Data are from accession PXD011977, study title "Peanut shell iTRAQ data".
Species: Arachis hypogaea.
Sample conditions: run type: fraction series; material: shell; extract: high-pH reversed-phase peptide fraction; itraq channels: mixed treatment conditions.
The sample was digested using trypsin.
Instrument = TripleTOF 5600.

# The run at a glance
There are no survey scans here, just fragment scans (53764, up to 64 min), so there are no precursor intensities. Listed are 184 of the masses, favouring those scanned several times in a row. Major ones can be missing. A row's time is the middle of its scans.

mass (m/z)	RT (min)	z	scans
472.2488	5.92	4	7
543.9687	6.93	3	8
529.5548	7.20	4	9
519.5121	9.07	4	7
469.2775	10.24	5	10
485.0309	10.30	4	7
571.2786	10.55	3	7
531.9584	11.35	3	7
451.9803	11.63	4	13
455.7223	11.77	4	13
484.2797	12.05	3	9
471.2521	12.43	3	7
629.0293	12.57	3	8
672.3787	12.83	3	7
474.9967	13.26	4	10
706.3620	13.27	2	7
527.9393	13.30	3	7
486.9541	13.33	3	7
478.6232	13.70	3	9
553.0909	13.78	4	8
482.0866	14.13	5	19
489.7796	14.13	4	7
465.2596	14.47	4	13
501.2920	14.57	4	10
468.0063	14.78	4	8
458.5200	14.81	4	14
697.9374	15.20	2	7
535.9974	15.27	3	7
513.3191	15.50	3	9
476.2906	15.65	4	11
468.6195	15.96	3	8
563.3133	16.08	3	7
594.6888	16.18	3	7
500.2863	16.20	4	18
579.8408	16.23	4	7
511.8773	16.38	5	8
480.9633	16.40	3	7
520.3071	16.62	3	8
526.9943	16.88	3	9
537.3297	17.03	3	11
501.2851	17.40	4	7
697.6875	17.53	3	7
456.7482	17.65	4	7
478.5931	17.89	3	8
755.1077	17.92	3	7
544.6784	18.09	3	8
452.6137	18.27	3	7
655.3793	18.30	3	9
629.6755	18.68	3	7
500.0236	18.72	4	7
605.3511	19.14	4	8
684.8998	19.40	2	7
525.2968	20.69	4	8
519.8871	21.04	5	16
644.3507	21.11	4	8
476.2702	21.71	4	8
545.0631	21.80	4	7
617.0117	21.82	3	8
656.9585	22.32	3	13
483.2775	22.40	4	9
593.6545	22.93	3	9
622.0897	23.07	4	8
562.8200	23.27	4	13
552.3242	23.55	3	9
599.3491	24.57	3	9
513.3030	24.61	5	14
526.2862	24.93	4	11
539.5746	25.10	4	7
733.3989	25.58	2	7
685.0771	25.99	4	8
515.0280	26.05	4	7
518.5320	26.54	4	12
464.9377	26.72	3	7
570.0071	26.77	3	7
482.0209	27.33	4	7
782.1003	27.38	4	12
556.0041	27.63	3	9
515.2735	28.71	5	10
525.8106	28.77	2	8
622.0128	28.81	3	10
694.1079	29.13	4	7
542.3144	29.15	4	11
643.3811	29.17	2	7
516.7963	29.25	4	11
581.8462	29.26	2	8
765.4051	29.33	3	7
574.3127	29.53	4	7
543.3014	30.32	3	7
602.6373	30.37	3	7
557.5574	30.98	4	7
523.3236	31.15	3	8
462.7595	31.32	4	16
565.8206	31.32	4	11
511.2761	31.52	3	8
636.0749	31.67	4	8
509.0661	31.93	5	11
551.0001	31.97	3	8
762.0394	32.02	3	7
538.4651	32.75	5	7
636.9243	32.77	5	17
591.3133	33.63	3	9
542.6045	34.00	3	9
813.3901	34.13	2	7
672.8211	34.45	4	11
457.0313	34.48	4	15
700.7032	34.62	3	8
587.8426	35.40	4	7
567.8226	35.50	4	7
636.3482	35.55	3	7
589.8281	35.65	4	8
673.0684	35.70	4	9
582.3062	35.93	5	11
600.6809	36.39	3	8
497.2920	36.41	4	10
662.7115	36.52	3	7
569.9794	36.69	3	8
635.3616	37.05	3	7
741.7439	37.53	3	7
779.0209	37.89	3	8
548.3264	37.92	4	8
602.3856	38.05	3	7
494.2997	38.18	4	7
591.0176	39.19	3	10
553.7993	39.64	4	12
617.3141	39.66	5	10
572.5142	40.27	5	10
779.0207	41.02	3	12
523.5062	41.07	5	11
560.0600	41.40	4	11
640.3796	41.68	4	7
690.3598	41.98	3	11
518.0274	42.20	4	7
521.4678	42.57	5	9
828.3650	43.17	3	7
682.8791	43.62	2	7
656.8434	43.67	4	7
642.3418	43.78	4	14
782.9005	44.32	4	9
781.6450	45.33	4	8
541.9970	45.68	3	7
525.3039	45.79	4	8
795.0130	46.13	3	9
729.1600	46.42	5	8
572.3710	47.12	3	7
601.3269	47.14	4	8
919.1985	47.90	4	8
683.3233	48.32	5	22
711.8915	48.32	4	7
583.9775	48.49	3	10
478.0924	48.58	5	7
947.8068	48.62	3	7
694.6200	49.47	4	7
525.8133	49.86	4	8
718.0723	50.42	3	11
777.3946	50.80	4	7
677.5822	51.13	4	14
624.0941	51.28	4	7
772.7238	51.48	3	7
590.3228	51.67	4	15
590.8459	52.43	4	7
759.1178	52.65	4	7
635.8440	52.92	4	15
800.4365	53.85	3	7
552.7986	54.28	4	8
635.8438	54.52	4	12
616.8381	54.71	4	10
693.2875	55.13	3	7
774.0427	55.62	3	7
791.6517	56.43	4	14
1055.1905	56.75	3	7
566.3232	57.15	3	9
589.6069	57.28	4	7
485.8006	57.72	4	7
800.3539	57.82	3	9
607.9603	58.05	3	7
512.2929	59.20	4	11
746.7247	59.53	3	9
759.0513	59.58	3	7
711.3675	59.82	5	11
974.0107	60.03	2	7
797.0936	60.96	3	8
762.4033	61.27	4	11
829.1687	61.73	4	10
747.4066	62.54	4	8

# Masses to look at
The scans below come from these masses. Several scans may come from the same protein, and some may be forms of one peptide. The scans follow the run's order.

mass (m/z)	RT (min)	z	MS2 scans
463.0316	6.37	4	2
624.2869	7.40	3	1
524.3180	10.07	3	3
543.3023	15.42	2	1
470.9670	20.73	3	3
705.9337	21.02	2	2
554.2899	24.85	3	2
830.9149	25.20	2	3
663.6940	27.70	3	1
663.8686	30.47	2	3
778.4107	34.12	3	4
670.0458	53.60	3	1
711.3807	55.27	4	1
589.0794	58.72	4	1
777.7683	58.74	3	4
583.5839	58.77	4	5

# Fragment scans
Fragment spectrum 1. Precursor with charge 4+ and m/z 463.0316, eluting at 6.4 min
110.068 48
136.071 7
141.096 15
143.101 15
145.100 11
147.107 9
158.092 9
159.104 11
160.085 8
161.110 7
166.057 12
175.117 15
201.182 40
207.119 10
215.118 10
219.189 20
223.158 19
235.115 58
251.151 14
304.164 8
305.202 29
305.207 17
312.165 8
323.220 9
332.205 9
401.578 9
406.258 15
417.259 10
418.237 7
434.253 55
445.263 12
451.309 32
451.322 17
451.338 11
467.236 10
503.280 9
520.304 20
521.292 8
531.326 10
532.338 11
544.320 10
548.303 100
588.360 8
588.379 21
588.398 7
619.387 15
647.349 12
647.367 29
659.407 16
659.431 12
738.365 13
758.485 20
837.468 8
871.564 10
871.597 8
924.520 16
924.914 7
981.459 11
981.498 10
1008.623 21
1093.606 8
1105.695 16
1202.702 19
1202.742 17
Call: [iTRAQ8plex]-ENVPPHLVAHK[iTRAQ8plex]
Certainty: 0.99
Alternative assignments: none close
Annotation: 451.322 is y1; 588.379 is y2; 659.407 is y3; 758.485 is y4; 871.564 is y5; 1008.623 is y6; 1105.695 is y7; 1202.742 is y8; 401.578 is y8(3+); 434.253 is b1; 548.303 is b2; 647.367 is b3; 406.258 is a1; 520.304 is a2

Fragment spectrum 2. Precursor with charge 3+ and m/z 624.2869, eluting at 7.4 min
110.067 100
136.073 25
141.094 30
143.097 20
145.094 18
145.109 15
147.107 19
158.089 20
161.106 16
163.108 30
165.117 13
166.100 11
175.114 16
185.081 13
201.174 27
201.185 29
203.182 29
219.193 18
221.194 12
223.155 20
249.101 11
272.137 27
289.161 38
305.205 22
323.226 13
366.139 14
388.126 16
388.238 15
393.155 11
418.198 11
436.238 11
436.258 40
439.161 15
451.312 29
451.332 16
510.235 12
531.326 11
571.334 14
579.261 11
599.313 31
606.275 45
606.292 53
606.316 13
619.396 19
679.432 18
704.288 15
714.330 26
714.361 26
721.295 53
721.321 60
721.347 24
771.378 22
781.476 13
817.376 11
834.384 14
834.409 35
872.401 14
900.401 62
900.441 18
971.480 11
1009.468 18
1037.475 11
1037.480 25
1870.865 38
Call: [iTRAQ8plex]-MYN[Deamidated]GEHIN[Deamidated]STENR
Certainty: 0.99
Alternative assignments: none close
Annotation: 289.161 is y2; 418.198 is y3; 606.292 is y5; 721.321 is y6; 834.384 is y7; 579.261 is y10(2+); 436.258 is b1; 599.313 is b2; 714.330 is b3; 771.378 is b4; 900.401 is b5; 1037.475 is b6; 272.137 is y2-NH3; 704.288 is y6-NH3; 817.376 is y7-NH3; 510.235 is b6-H2O(2+); 1009.468 is a6; 136.073 is immonium Y

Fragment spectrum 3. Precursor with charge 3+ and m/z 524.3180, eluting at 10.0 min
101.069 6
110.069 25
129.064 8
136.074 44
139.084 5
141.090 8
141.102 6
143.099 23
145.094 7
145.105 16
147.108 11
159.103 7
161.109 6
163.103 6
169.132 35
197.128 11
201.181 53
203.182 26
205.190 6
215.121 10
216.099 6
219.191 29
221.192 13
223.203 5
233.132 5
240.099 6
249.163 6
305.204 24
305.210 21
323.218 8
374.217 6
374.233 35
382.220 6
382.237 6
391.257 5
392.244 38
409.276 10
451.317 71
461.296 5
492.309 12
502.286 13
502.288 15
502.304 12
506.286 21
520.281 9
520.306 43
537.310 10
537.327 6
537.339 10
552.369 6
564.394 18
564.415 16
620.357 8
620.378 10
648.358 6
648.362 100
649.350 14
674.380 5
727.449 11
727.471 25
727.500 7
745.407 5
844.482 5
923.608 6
Call: [iTRAQ8plex]-SQQPVYLK[iTRAQ8plex]
Certainty: 0.99
Alternative assignments: none close
Annotation: 451.317 is y1; 564.394 is y2; 727.471 is y3; 392.244 is b1; 520.306 is b2; 648.362 is b3; 745.407 is b4; 844.482 is b5; 502.288 is b2-H2O; 492.309 is a2; 620.357 is a3; 136.074 is immonium Y; 305.210 is cleaved tag

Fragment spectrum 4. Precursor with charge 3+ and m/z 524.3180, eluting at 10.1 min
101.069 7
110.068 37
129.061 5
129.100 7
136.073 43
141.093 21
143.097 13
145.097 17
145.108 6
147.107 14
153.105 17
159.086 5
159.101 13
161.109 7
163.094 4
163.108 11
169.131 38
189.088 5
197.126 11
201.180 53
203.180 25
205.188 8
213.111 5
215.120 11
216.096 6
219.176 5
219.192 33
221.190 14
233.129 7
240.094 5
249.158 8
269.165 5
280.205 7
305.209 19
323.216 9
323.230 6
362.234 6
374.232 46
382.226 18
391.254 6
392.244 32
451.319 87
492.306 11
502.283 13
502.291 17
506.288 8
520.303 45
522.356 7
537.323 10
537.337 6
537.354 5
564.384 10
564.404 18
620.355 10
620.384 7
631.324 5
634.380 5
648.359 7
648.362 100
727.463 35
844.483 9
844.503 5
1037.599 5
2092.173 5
Same precursor as scan 3 and at about the same time. The peaks in common include scan 3's b1, b2, b3, b5, y1, y2 and y3.
Call: [iTRAQ8plex]-SQQPVYLK[iTRAQ8plex]
Certainty: 0.99
Alternative assignments: none close
Annotation: 451.319 is y1; 564.404 is y2; 727.463 is y3; 392.244 is b1; 520.303 is b2; 648.362 is b3; 844.483 is b5; 502.291 is b2-H2O; 492.306 is a2; 136.073 is immonium Y

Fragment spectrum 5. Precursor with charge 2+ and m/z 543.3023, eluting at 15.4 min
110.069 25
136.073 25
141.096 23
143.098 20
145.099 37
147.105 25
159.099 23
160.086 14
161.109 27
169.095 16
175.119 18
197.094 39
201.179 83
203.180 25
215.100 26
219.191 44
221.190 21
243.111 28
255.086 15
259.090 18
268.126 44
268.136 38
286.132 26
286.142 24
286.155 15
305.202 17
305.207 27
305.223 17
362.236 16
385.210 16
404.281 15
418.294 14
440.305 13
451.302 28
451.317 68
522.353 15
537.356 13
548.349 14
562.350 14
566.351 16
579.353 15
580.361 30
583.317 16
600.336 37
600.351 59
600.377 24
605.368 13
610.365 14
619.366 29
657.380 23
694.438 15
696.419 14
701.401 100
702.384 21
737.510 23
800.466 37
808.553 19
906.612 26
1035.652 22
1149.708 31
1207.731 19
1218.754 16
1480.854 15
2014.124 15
Call: [Acetyl]-ATAVTPASLGR
Certainty: 0.99
Alternative assignments: none close
Annotation: 175.119 is y1; 600.351 is y6; 701.401 is y7; 800.466 is y8; 215.100 is b2; 286.142 is b3; 385.210 is b4; 583.317 is b6; 197.094 is b2-H2O; 268.126 is b3-H2O

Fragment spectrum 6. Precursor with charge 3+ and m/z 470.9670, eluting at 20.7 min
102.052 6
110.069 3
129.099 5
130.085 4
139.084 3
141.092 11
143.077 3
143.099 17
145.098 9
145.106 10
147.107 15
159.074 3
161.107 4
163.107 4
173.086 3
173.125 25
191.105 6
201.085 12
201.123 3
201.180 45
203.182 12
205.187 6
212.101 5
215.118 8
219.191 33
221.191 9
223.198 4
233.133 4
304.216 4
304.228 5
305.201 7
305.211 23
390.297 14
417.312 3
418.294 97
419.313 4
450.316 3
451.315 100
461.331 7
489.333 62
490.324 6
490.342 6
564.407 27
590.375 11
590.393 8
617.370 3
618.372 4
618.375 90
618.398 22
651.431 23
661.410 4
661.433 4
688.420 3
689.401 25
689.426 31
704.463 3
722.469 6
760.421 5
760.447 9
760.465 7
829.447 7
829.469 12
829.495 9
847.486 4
Call: [iTRAQ8plex]-LAEAASLK[iTRAQ8plex]
Certainty: 0.99
Alternative assignments: none close
Annotation: 451.315 is y1; 564.407 is y2; 651.431 is y3; 722.469 is y4; 418.294 is b1; 489.333 is b2; 618.375 is b3; 689.401 is b4; 760.447 is b5; 847.486 is b6; 704.463 is y4-H2O; 829.469 is b6-H2O; 390.297 is a1; 461.331 is a2; 590.375 is a3; 159.074 is AS internal; 201.085 is AE internal; 201.123 is SL internal; 305.211 is cleaved tag

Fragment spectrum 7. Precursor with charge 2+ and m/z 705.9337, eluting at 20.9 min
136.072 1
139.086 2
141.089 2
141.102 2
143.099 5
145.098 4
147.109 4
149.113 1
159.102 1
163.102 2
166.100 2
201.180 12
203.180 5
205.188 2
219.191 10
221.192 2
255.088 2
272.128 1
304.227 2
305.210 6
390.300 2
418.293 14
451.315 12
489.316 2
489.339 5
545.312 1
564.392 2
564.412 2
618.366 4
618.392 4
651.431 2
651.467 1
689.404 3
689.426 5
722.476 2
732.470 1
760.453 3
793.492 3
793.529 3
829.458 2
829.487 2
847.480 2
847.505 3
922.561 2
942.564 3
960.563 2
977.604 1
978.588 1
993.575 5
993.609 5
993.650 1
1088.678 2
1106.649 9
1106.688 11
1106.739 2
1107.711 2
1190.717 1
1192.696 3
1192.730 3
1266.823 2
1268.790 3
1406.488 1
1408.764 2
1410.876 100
The same neutral mass as scan 6, at another charge and at about the same time. Shared peaks include that scan's b3, b4, b5, b6, y1, y2, y3 and y4.
Call: [iTRAQ8plex]-LAEAASLK[iTRAQ8plex]
Certainty: 0.99
Alternative assignments: none close
Annotation: 451.315 is y1; 564.412 is y2; 651.431 is y3; 722.476 is y4; 922.561 is y6; 993.575 is y7; 418.293 is b1; 489.339 is b2; 618.366 is b3; 689.404 is b4; 760.453 is b5; 847.480 is b6; 960.563 is b7; 829.458 is b6-H2O; 942.564 is b7-H2O; 390.300 is a1; 1410.876 is precursor; 305.210 is cleaved tag

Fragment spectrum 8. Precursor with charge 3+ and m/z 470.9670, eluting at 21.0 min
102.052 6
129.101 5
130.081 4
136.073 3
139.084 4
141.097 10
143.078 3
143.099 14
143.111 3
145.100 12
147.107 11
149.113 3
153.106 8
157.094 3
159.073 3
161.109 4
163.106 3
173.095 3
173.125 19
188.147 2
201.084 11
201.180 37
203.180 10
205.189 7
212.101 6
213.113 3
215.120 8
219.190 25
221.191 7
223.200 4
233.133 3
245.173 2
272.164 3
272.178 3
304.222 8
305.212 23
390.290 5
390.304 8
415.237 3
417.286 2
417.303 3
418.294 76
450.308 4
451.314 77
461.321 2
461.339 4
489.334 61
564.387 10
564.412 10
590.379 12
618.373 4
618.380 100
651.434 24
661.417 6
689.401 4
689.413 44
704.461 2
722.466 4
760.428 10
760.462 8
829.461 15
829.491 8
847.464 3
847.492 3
Same precursor as scan 6 and at about the same time. The peaks in common include that scan's b3, b4, b5, b6, y1, y2, y3 and y4.
Call: [iTRAQ8plex]-LAEAASLK[iTRAQ8plex]
Certainty: 0.99
Alternative assignments: none close
Annotation: 451.314 is y1; 564.412 is y2; 651.434 is y3; 722.466 is y4; 418.294 is b1; 489.334 is b2; 618.373 is b3; 689.413 is b4; 760.462 is b5; 847.492 is b6; 704.461 is y4-H2O; 829.461 is b6-H2O; 390.304 is a1; 461.339 is a2; 590.379 is a3; 661.417 is a4; 305.212 is cleaved tag

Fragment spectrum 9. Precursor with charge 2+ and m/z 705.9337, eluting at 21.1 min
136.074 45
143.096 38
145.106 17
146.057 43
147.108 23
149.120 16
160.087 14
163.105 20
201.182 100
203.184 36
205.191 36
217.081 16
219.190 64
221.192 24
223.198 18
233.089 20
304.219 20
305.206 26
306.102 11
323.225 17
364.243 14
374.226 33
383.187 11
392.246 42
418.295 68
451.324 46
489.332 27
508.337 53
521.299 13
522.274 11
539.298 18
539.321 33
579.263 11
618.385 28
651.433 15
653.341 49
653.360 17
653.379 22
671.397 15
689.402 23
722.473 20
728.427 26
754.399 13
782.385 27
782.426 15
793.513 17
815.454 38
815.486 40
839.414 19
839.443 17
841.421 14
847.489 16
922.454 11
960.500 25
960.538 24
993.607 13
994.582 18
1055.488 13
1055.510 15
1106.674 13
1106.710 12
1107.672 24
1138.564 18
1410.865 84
Same precursor as scan 7 and at about the same time. Shared peaks include scan 7's b1, b2, b4, b6, y1, y3 and y4.
Call: [iTRAQ8plex]-LAEAASLK[iTRAQ8plex]
Certainty: 0.98
Alternative assignments: none close
Annotation: 451.324 is y1; 651.433 is y3; 722.473 is y4; 793.513 is y5; 993.607 is y7; 418.295 is b1; 489.332 is b2; 618.385 is b3; 689.402 is b4; 847.489 is b6; 671.397 is b4-H2O

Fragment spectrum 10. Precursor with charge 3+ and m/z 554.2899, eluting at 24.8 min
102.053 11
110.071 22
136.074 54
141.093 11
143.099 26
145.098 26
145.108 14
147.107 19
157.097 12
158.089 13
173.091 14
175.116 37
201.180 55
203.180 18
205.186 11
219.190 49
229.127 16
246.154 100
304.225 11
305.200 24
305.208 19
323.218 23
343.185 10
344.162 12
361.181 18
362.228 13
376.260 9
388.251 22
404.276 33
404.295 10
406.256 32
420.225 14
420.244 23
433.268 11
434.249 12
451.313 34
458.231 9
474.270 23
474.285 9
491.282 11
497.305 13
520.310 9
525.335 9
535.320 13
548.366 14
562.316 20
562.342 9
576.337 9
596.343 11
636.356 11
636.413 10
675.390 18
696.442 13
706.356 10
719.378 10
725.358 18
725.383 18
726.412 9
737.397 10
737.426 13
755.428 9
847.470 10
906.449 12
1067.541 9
Call: [iTRAQ8plex]-TFTTAETMLN[Deamidated]AR
Certainty: 0.99
Alternative assignments: none close
Annotation: 175.116 is y1; 246.154 is y2; 361.181 is y3; 474.270 is y4; 706.356 is y6; 906.449 is y8; 406.256 is b1; 755.428 is b4; 229.127 is y2-NH3; 344.162 is y3-NH3; 535.320 is b2-H2O; 636.356 is b3-H2O; 737.426 is b4-H2O; 525.335 is a2; 102.053 is immonium E

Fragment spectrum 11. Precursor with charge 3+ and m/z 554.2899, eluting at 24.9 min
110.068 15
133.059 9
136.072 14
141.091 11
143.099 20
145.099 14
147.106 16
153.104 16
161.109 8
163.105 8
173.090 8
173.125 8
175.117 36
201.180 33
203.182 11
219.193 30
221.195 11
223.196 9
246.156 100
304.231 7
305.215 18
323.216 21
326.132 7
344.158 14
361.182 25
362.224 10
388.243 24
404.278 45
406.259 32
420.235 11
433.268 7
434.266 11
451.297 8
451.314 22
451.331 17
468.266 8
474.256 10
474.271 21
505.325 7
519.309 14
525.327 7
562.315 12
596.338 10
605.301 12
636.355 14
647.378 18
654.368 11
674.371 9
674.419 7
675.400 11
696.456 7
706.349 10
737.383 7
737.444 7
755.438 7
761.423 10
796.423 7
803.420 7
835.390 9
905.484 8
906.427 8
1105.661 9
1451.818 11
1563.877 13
The same precursor as scan 10 and at about the same time. Recurring here: that scan's b1, b4, y1, y2, y3, y4 and y6.
Call: [iTRAQ8plex]-TFTTAETMLN[Deamidated]AR
Certainty: 0.99
Alternative assignments: none close
Annotation: 175.117 is y1; 246.156 is y2; 361.182 is y3; 474.271 is y4; 605.301 is y5; 706.349 is y6; 835.390 is y7; 906.427 is y8; 406.259 is b1; 654.368 is b3; 755.438 is b4; 344.158 is y3-NH3; 636.355 is b3-H2O; 525.327 is a2

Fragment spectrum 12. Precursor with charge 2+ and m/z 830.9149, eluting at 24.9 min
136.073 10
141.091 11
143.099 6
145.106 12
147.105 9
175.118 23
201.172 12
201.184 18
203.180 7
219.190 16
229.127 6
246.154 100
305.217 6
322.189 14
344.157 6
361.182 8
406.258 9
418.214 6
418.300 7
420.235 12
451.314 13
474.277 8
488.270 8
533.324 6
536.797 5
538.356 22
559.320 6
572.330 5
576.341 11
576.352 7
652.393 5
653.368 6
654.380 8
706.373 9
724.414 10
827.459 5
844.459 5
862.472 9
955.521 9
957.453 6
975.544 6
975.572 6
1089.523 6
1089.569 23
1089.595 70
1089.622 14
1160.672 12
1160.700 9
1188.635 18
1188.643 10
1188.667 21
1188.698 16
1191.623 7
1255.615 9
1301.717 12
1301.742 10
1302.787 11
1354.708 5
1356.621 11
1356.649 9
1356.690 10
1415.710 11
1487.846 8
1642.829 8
Same neutral mass as scan 10, in a different charge state and at about the same time. Recurring here: that scan's b1, y1, y2 and y3.
Call: [iTRAQ8plex]-TFTTAETMLN[Deamidated]AR
Certainty: 0.99
Alternative assignments: none close
Annotation: 175.118 is y1; 246.154 is y2; 361.182 is y3; 1255.615 is y11; 406.258 is b1; 654.380 is b3; 955.521 is b6; 1415.710 is b10; 229.127 is y2-NH3; 344.157 is y3-NH3

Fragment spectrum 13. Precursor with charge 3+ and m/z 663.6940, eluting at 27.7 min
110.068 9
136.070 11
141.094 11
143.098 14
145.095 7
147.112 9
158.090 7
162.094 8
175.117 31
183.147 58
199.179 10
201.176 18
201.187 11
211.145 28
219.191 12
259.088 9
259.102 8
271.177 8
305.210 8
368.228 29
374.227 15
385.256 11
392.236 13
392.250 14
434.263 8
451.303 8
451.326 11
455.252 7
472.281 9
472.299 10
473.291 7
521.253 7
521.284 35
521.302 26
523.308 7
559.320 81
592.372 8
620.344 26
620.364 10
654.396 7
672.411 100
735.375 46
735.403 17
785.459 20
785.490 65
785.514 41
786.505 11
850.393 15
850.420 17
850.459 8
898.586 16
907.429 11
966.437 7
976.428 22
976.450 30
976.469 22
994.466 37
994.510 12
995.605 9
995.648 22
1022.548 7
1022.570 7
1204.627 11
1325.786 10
Call: [iTRAQ8plex]-SEVDN[Deamidated]GSPIIISSPLR
Certainty: 0.99
Alternative assignments: none close
Annotation: 175.117 is y1; 385.256 is y3; 472.281 is y4; 559.320 is y5; 672.411 is y6; 785.490 is y7; 898.586 is y8; 995.605 is y9; 392.250 is b1; 521.284 is b2; 620.364 is b3; 735.375 is b4; 850.420 is b5; 907.429 is b6; 994.466 is b7; 158.090 is y1-NH3; 271.177 is y2-NH3; 368.228 is y3-NH3; 455.252 is y4-NH3; 654.396 is y6-H2O; 976.450 is b7-H2O; 592.372 is a3; 211.145 is PI internal; 305.210 is cleaved tag

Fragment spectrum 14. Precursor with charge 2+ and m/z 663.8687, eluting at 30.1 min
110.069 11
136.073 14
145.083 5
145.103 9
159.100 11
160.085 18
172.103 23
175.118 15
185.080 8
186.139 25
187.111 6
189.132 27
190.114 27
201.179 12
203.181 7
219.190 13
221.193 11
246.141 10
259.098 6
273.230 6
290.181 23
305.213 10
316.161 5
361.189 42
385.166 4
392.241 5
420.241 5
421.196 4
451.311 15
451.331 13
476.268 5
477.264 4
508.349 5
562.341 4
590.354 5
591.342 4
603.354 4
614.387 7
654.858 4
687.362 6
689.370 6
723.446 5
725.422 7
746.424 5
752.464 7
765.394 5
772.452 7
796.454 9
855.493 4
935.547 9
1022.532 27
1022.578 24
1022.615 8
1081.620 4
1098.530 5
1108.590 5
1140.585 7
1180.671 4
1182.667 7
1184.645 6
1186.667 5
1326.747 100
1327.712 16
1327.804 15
Call: [iTRAQ8plex]-SGLYAWVAR
Certainty: 0.90
Alternative assignments: none close
Annotation: 175.118 is y1; 765.394 is y6; 392.241 is b1; 562.341 is b3; 725.422 is b4; 796.454 is b5; 654.858 is precursor-H2O(2+); 1326.747 is precursor; 136.073 is immonium Y; 305.213 is cleaved tag

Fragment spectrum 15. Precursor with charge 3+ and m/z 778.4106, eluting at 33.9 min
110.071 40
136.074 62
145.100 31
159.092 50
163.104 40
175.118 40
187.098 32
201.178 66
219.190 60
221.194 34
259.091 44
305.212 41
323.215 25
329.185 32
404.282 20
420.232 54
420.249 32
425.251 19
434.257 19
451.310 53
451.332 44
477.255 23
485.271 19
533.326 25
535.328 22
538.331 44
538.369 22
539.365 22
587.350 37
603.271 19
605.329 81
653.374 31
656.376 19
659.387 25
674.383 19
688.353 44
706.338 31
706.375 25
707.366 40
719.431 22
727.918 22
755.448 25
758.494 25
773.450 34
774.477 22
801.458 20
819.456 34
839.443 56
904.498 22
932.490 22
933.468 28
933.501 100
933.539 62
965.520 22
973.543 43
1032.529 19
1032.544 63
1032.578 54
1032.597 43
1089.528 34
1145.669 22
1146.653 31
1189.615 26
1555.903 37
Call: [iTRAQ8plex]-GGPASVMQSAAVTNVSAGLVGR
Certainty: 0.90
Alternative assignments: none close
Annotation: 175.118 is y1; 659.387 is y7; 973.543 is y10; 587.350 is b4; 674.383 is b5; 773.450 is b6; 904.498 is b7; 1032.544 is b8; 706.375 is y15-H2O(2+); 656.376 is b5-H2O; 755.448 is b6-H2O; 305.212 is cleaved tag

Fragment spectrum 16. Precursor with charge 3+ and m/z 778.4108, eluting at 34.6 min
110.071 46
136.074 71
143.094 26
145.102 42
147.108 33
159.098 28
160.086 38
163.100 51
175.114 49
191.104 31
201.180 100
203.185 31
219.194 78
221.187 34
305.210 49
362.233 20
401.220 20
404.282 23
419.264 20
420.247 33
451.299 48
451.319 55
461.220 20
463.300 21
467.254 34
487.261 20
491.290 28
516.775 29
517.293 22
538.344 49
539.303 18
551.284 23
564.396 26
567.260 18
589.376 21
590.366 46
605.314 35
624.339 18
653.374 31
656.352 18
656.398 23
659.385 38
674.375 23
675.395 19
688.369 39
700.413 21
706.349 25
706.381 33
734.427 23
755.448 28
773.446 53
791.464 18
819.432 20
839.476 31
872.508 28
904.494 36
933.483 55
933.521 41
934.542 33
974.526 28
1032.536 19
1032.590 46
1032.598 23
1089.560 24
Same precursor as scan 15. Recurring here: scan 15's b5, b6, b7, b8 and y7.
Call: [iTRAQ8plex]-GGPASVMQSAAVTNVSAGLVGR
Certainty: 0.90
Alternative assignments: none close
Annotation: 659.385 is y7; 872.508 is y9; 362.233 is b1; 674.375 is b5; 773.446 is b6; 904.494 is b7; 1032.536 is b8; 706.381 is y15-H2O(2+); 755.448 is b6-H2O; 305.210 is cleaved tag

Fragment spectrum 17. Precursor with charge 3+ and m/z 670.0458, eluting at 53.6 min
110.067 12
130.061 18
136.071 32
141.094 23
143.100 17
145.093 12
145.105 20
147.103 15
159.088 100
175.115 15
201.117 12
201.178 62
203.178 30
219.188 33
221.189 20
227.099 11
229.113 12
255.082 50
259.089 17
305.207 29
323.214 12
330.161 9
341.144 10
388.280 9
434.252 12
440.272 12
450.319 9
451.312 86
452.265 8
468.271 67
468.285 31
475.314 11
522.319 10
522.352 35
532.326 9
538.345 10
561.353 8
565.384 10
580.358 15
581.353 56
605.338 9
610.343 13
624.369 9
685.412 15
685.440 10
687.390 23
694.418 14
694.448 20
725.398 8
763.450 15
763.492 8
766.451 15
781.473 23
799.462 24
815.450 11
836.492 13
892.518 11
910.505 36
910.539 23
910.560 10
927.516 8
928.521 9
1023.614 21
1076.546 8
Call: [iTRAQ8plex]-YIISEIWNYAK[iTRAQ8plex]
Certainty: 0.99
Alternative assignments: none close
Annotation: 451.312 is y1; 522.352 is y2; 685.412 is y3; 799.462 is y4; 468.271 is b1; 581.353 is b2; 694.448 is b3; 781.473 is b4; 910.505 is b5; 1023.614 is b6; 605.338 is y7-H2O(2+); 763.450 is b4-H2O; 892.518 is b5-H2O; 440.272 is a1; 330.161 is ISE internal; 159.088 is immonium W

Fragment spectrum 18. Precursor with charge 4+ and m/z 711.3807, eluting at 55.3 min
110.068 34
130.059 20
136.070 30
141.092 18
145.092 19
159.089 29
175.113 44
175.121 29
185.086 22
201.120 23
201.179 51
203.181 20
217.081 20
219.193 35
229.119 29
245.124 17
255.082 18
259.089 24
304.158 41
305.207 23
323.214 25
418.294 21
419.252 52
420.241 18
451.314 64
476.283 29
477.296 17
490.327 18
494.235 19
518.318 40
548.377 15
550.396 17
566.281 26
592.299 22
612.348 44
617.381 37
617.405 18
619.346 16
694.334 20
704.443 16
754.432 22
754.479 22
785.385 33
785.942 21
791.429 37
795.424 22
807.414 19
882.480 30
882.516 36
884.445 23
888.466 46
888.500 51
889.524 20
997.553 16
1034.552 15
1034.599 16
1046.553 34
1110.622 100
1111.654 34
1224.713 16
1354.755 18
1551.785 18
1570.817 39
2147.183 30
Call: [iTRAQ8plex]-NVVHQLDLMTDLLGTPSLDTISR
Certainty: 0.99
Alternative assignments: none close
Annotation: 175.121 is y1; 476.283 is y4; 791.429 is y7; 888.466 is y8; 1046.553 is y10; 419.252 is b1; 518.318 is b2; 617.381 is b3; 882.516 is b5; 1110.622 is b7; 612.348 is b8(2+); 1354.755 is b9; 1570.817 is b11; 245.124 is y2-NH3; 490.327 is a2; 494.235 is HQLD internal

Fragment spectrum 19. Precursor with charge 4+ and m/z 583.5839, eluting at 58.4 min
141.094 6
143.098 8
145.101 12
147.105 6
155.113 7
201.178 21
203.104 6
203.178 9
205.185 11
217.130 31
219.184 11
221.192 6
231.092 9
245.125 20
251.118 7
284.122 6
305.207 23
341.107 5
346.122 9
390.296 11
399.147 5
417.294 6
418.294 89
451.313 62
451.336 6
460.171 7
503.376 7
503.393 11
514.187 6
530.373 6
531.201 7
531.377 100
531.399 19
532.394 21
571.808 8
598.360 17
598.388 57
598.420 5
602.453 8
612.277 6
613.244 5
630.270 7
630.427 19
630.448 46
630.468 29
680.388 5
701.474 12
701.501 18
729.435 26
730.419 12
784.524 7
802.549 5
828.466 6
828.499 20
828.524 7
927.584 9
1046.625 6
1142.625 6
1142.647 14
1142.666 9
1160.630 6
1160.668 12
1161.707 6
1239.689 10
Call: [iTRAQ8plex]-LLVATEDNPFVVMFK[iTRAQ8plex]
Certainty: 0.99
Alternative assignments: none close
Annotation: 451.313 is y1; 598.388 is y2; 729.435 is y3; 828.499 is y4; 418.294 is b1; 531.377 is b2; 630.448 is b3; 701.474 is b4; 802.549 is b5; 1160.630 is b8; 784.524 is b5-H2O; 1142.625 is b8-H2O; 1239.689 is b9-H2O; 390.296 is a1; 503.393 is a2; 602.453 is a3; 245.125 is PF internal; 346.122 is TED internal

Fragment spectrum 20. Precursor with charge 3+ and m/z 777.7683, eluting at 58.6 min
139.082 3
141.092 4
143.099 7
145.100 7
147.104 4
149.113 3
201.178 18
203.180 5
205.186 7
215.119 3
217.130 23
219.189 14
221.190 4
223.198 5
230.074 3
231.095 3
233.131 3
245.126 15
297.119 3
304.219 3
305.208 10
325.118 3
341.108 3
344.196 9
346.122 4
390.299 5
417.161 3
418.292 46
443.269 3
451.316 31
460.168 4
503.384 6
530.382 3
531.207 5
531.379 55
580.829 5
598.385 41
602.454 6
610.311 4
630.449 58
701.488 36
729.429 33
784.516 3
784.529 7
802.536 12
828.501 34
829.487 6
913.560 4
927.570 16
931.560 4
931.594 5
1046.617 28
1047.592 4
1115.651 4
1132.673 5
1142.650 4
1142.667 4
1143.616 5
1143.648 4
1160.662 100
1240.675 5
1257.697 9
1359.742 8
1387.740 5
Same neutral mass as scan 19, in a different charge state and at about the same time. Recurring here: that scan's b2, b3, b4, b5, y1, y2, y3 and y4.
Call: [iTRAQ8plex]-LLVATEDNPFVVMFK[iTRAQ8plex]
Certainty: 0.99
Alternative assignments: none close
Annotation: 451.316 is y1; 598.385 is y2; 729.429 is y3; 828.501 is y4; 927.570 is y5; 418.292 is b1; 531.379 is b2; 630.449 is b3; 701.488 is b4; 802.536 is b5; 931.560 is b6; 1046.617 is b7; 1160.662 is b8; 1257.697 is b9; 784.529 is b5-H2O; 913.560 is b6-H2O; 1142.650 is b8-H2O; 1143.616 is b8-NH3; 1240.675 is b9-NH3; 1387.740 is b10-NH3; 390.299 is a1; 503.384 is a2; 602.454 is a3; 344.196 is PFV internal; 346.122 is TED internal; 417.161 is ATED internal; 443.269 is PFVV internal; 460.168 is TEDN internal; 1143.648 is b8-H2O isotope

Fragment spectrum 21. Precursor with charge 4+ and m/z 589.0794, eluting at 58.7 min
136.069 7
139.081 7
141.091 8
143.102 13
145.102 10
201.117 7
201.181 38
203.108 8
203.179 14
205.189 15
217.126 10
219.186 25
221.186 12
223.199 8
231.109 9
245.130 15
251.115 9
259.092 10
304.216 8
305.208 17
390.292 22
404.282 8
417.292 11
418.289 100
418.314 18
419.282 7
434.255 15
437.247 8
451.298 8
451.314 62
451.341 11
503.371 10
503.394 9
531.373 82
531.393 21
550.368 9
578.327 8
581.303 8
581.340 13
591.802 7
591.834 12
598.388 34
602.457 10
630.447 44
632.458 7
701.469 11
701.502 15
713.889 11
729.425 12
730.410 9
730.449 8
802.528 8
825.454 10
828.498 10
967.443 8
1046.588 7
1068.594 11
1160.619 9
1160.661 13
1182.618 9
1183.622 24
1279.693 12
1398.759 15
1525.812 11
Compared with scan 19, the neutral mass is about 21.98 Da heavier. Recurring here: scan 19's b1, b2, b3, y1, y2, y3 and y4. Shifted by that mass: that scan's b8 to 1182.618.
Call: [iTRAQ8plex]-LLVATEDNPFVVMFK[iTRAQ8plex] with a sodium ion in place of a proton (+21.982 Da) (unlocalised)
Certainty: 0.90
Alternative assignments: none close
Annotation: 451.314 is y1; 598.388 is y2; 729.425 is y3; 828.498 is y4; 418.289 is b1; 531.373 is b2; 630.447 is b3; 802.528 is b5; 1068.594 is b7; 1182.618 is b8; 1279.693 is b9; 1525.812 is b11; 503.394 is a2; 602.457 is a3; 245.130 is PF internal

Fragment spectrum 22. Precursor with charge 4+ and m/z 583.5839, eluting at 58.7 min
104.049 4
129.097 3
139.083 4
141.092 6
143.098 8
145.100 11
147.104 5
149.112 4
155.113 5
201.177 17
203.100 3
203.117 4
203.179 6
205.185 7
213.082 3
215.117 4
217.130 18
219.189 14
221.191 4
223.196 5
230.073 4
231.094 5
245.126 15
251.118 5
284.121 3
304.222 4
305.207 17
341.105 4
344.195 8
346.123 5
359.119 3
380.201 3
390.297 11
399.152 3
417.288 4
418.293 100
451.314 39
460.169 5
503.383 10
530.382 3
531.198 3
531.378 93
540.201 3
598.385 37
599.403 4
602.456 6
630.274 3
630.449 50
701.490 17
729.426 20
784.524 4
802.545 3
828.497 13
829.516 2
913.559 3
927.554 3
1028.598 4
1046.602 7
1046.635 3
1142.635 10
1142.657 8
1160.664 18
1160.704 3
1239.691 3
The same precursor as scan 19 and at about the same time. Shared peaks include scan 19's b2, b3, b4, b5, y1, y2, y3 and y4.
Call: [iTRAQ8plex]-LLVATEDNPFVVMFK[iTRAQ8plex]
Certainty: 0.99
Alternative assignments: none close
Annotation: 451.314 is y1; 598.385 is y2; 729.426 is y3; 828.497 is y4; 927.554 is y5; 418.293 is b1; 531.378 is b2; 630.449 is b3; 701.490 is b4; 802.545 is b5; 1046.602 is b7; 1160.664 is b8; 784.524 is b5-H2O; 913.559 is b6-H2O; 1028.598 is b7-H2O; 1142.635 is b8-H2O; 1239.691 is b9-H2O; 390.297 is a1; 503.383 is a2; 602.456 is a3; 245.126 is PF internal; 344.195 is PFV internal; 346.123 is TED internal; 359.119 is EDN internal; 460.169 is TEDN internal

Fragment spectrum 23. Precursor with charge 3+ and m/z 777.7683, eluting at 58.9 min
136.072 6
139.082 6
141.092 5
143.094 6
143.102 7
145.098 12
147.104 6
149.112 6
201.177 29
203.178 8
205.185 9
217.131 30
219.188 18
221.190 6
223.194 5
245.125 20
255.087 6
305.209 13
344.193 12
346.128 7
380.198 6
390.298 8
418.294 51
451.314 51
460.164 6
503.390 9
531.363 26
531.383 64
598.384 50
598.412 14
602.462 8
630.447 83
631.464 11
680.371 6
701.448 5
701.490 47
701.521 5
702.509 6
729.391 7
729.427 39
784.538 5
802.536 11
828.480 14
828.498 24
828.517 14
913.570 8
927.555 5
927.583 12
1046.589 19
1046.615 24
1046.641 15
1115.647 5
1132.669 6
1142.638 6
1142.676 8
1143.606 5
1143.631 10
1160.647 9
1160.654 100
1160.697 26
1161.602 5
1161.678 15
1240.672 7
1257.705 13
Same precursor as scan 20 and at about the same time. The peaks in common include that scan's b7, b8, b9, y1, y2, y3, y4 and y5.
Call: [iTRAQ8plex]-LLVATEDNPFVVMFK[iTRAQ8plex]
Certainty: 0.99
Alternative assignments: none close
Annotation: 451.314 is y1; 598.384 is y2; 729.427 is y3; 828.498 is y4; 927.555 is y5; 418.294 is b1; 531.383 is b2; 630.447 is b3; 701.490 is b4; 802.536 is b5; 1046.615 is b7; 1160.647 is b8; 1257.705 is b9; 784.538 is b5-H2O; 913.570 is b6-H2O; 1142.638 is b8-H2O; 1143.631 is b8-NH3; 1240.672 is b9-NH3; 390.298 is a1; 503.390 is a2; 602.462 is a3; 346.128 is TED internal

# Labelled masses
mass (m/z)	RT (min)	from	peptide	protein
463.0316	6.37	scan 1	[iTRAQ8plex]-ENVPPHLVAHK[iTRAQ8plex]	Glucose-6-phosphate isomerase (A0A444X813)
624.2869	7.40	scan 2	[iTRAQ8plex]-MYN[Deamidated]GEHIN[Deamidated]STENR	Glucose-6-phosphate isomerase (A0A444X813)
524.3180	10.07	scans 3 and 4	[iTRAQ8plex]-SQQPVYLK[iTRAQ8plex]	Glucose-6-phosphate isomerase (A0A444X813)
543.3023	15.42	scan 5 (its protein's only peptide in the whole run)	[Acetyl]-ATAVTPASLGR	Mitotic checkpoint protein (A0A444XVH5) (rests on one peptide)
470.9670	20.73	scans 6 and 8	[iTRAQ8plex]-LAEAASLK[iTRAQ8plex]	Glucose-6-phosphate isomerase (A0A444X813)
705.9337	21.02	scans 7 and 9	[iTRAQ8plex]-LAEAASLK[iTRAQ8plex]	Glucose-6-phosphate isomerase (A0A444X813)
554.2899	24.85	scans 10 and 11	[iTRAQ8plex]-TFTTAETMLN[Deamidated]AR	Glucose-6-phosphate isomerase (A0A444X813)
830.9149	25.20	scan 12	[iTRAQ8plex]-TFTTAETMLN[Deamidated]AR	Glucose-6-phosphate isomerase (A0A444X813)
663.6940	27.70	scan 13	[iTRAQ8plex]-SEVDN[Deamidated]GSPIIISSPLR	Kunitz-type trypsin inhibitor (A0A444XDS8)
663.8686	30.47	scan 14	[iTRAQ8plex]-SGLYAWVAR	XS domain-containing protein (A0A445DQL1)
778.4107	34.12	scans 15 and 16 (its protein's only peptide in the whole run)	[iTRAQ8plex]-GGPASVMQSAAVTNVSAGLVGR	LEA5-2 (rests on one peptide)
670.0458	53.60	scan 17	[iTRAQ8plex]-YIISEIWNYAK[iTRAQ8plex]	XS domain-containing protein (A0A445DQL1)
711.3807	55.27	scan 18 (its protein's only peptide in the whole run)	[iTRAQ8plex]-NVVHQLDLMTDLLGTPSLDTISR	mitogen-activated protein kinase (A0A445C3P6) (rests on one peptide)
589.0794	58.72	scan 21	[iTRAQ8plex]-LLVATEDNPFVVMFK[iTRAQ8plex] + a sodium ion in place of a proton (+21.982 Da) (site open)	Kunitz-type trypsin inhibitor (A0A444XDS8)
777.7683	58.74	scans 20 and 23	[iTRAQ8plex]-LLVATEDNPFVVMFK[iTRAQ8plex]	Kunitz-type trypsin inhibitor (A0A444XDS8)
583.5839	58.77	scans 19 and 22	[iTRAQ8plex]-LLVATEDNPFVVMFK[iTRAQ8plex]	Kunitz-type trypsin inhibitor (A0A444XDS8)

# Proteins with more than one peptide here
- Scans 1, 2, 3, 4, 6, 7, 8, 9, 10, 11 and 12: 5 peptides of Glucose-6-phosphate isomerase (Ahy_B10g105390, A0A444X813). These scans cover residues 68-75, 81-93, 214-225, 413-420 and 453-463 of its 568 residues.
- Scans 13, 19, 20, 21, 22 and 23: 2 peptides of Kunitz-type trypsin inhibitor (Ahy_B09g095435, A0A444XDS8). These scans cover residues 77-92 and 182-196 of its 204 residues.
- Scans 14 and 17: 2 peptides of XS domain-containing protein (Ahy_A03g011363, A0A445DQL1). These scans cover residues 211-219 and 529-539 of its 906 residues.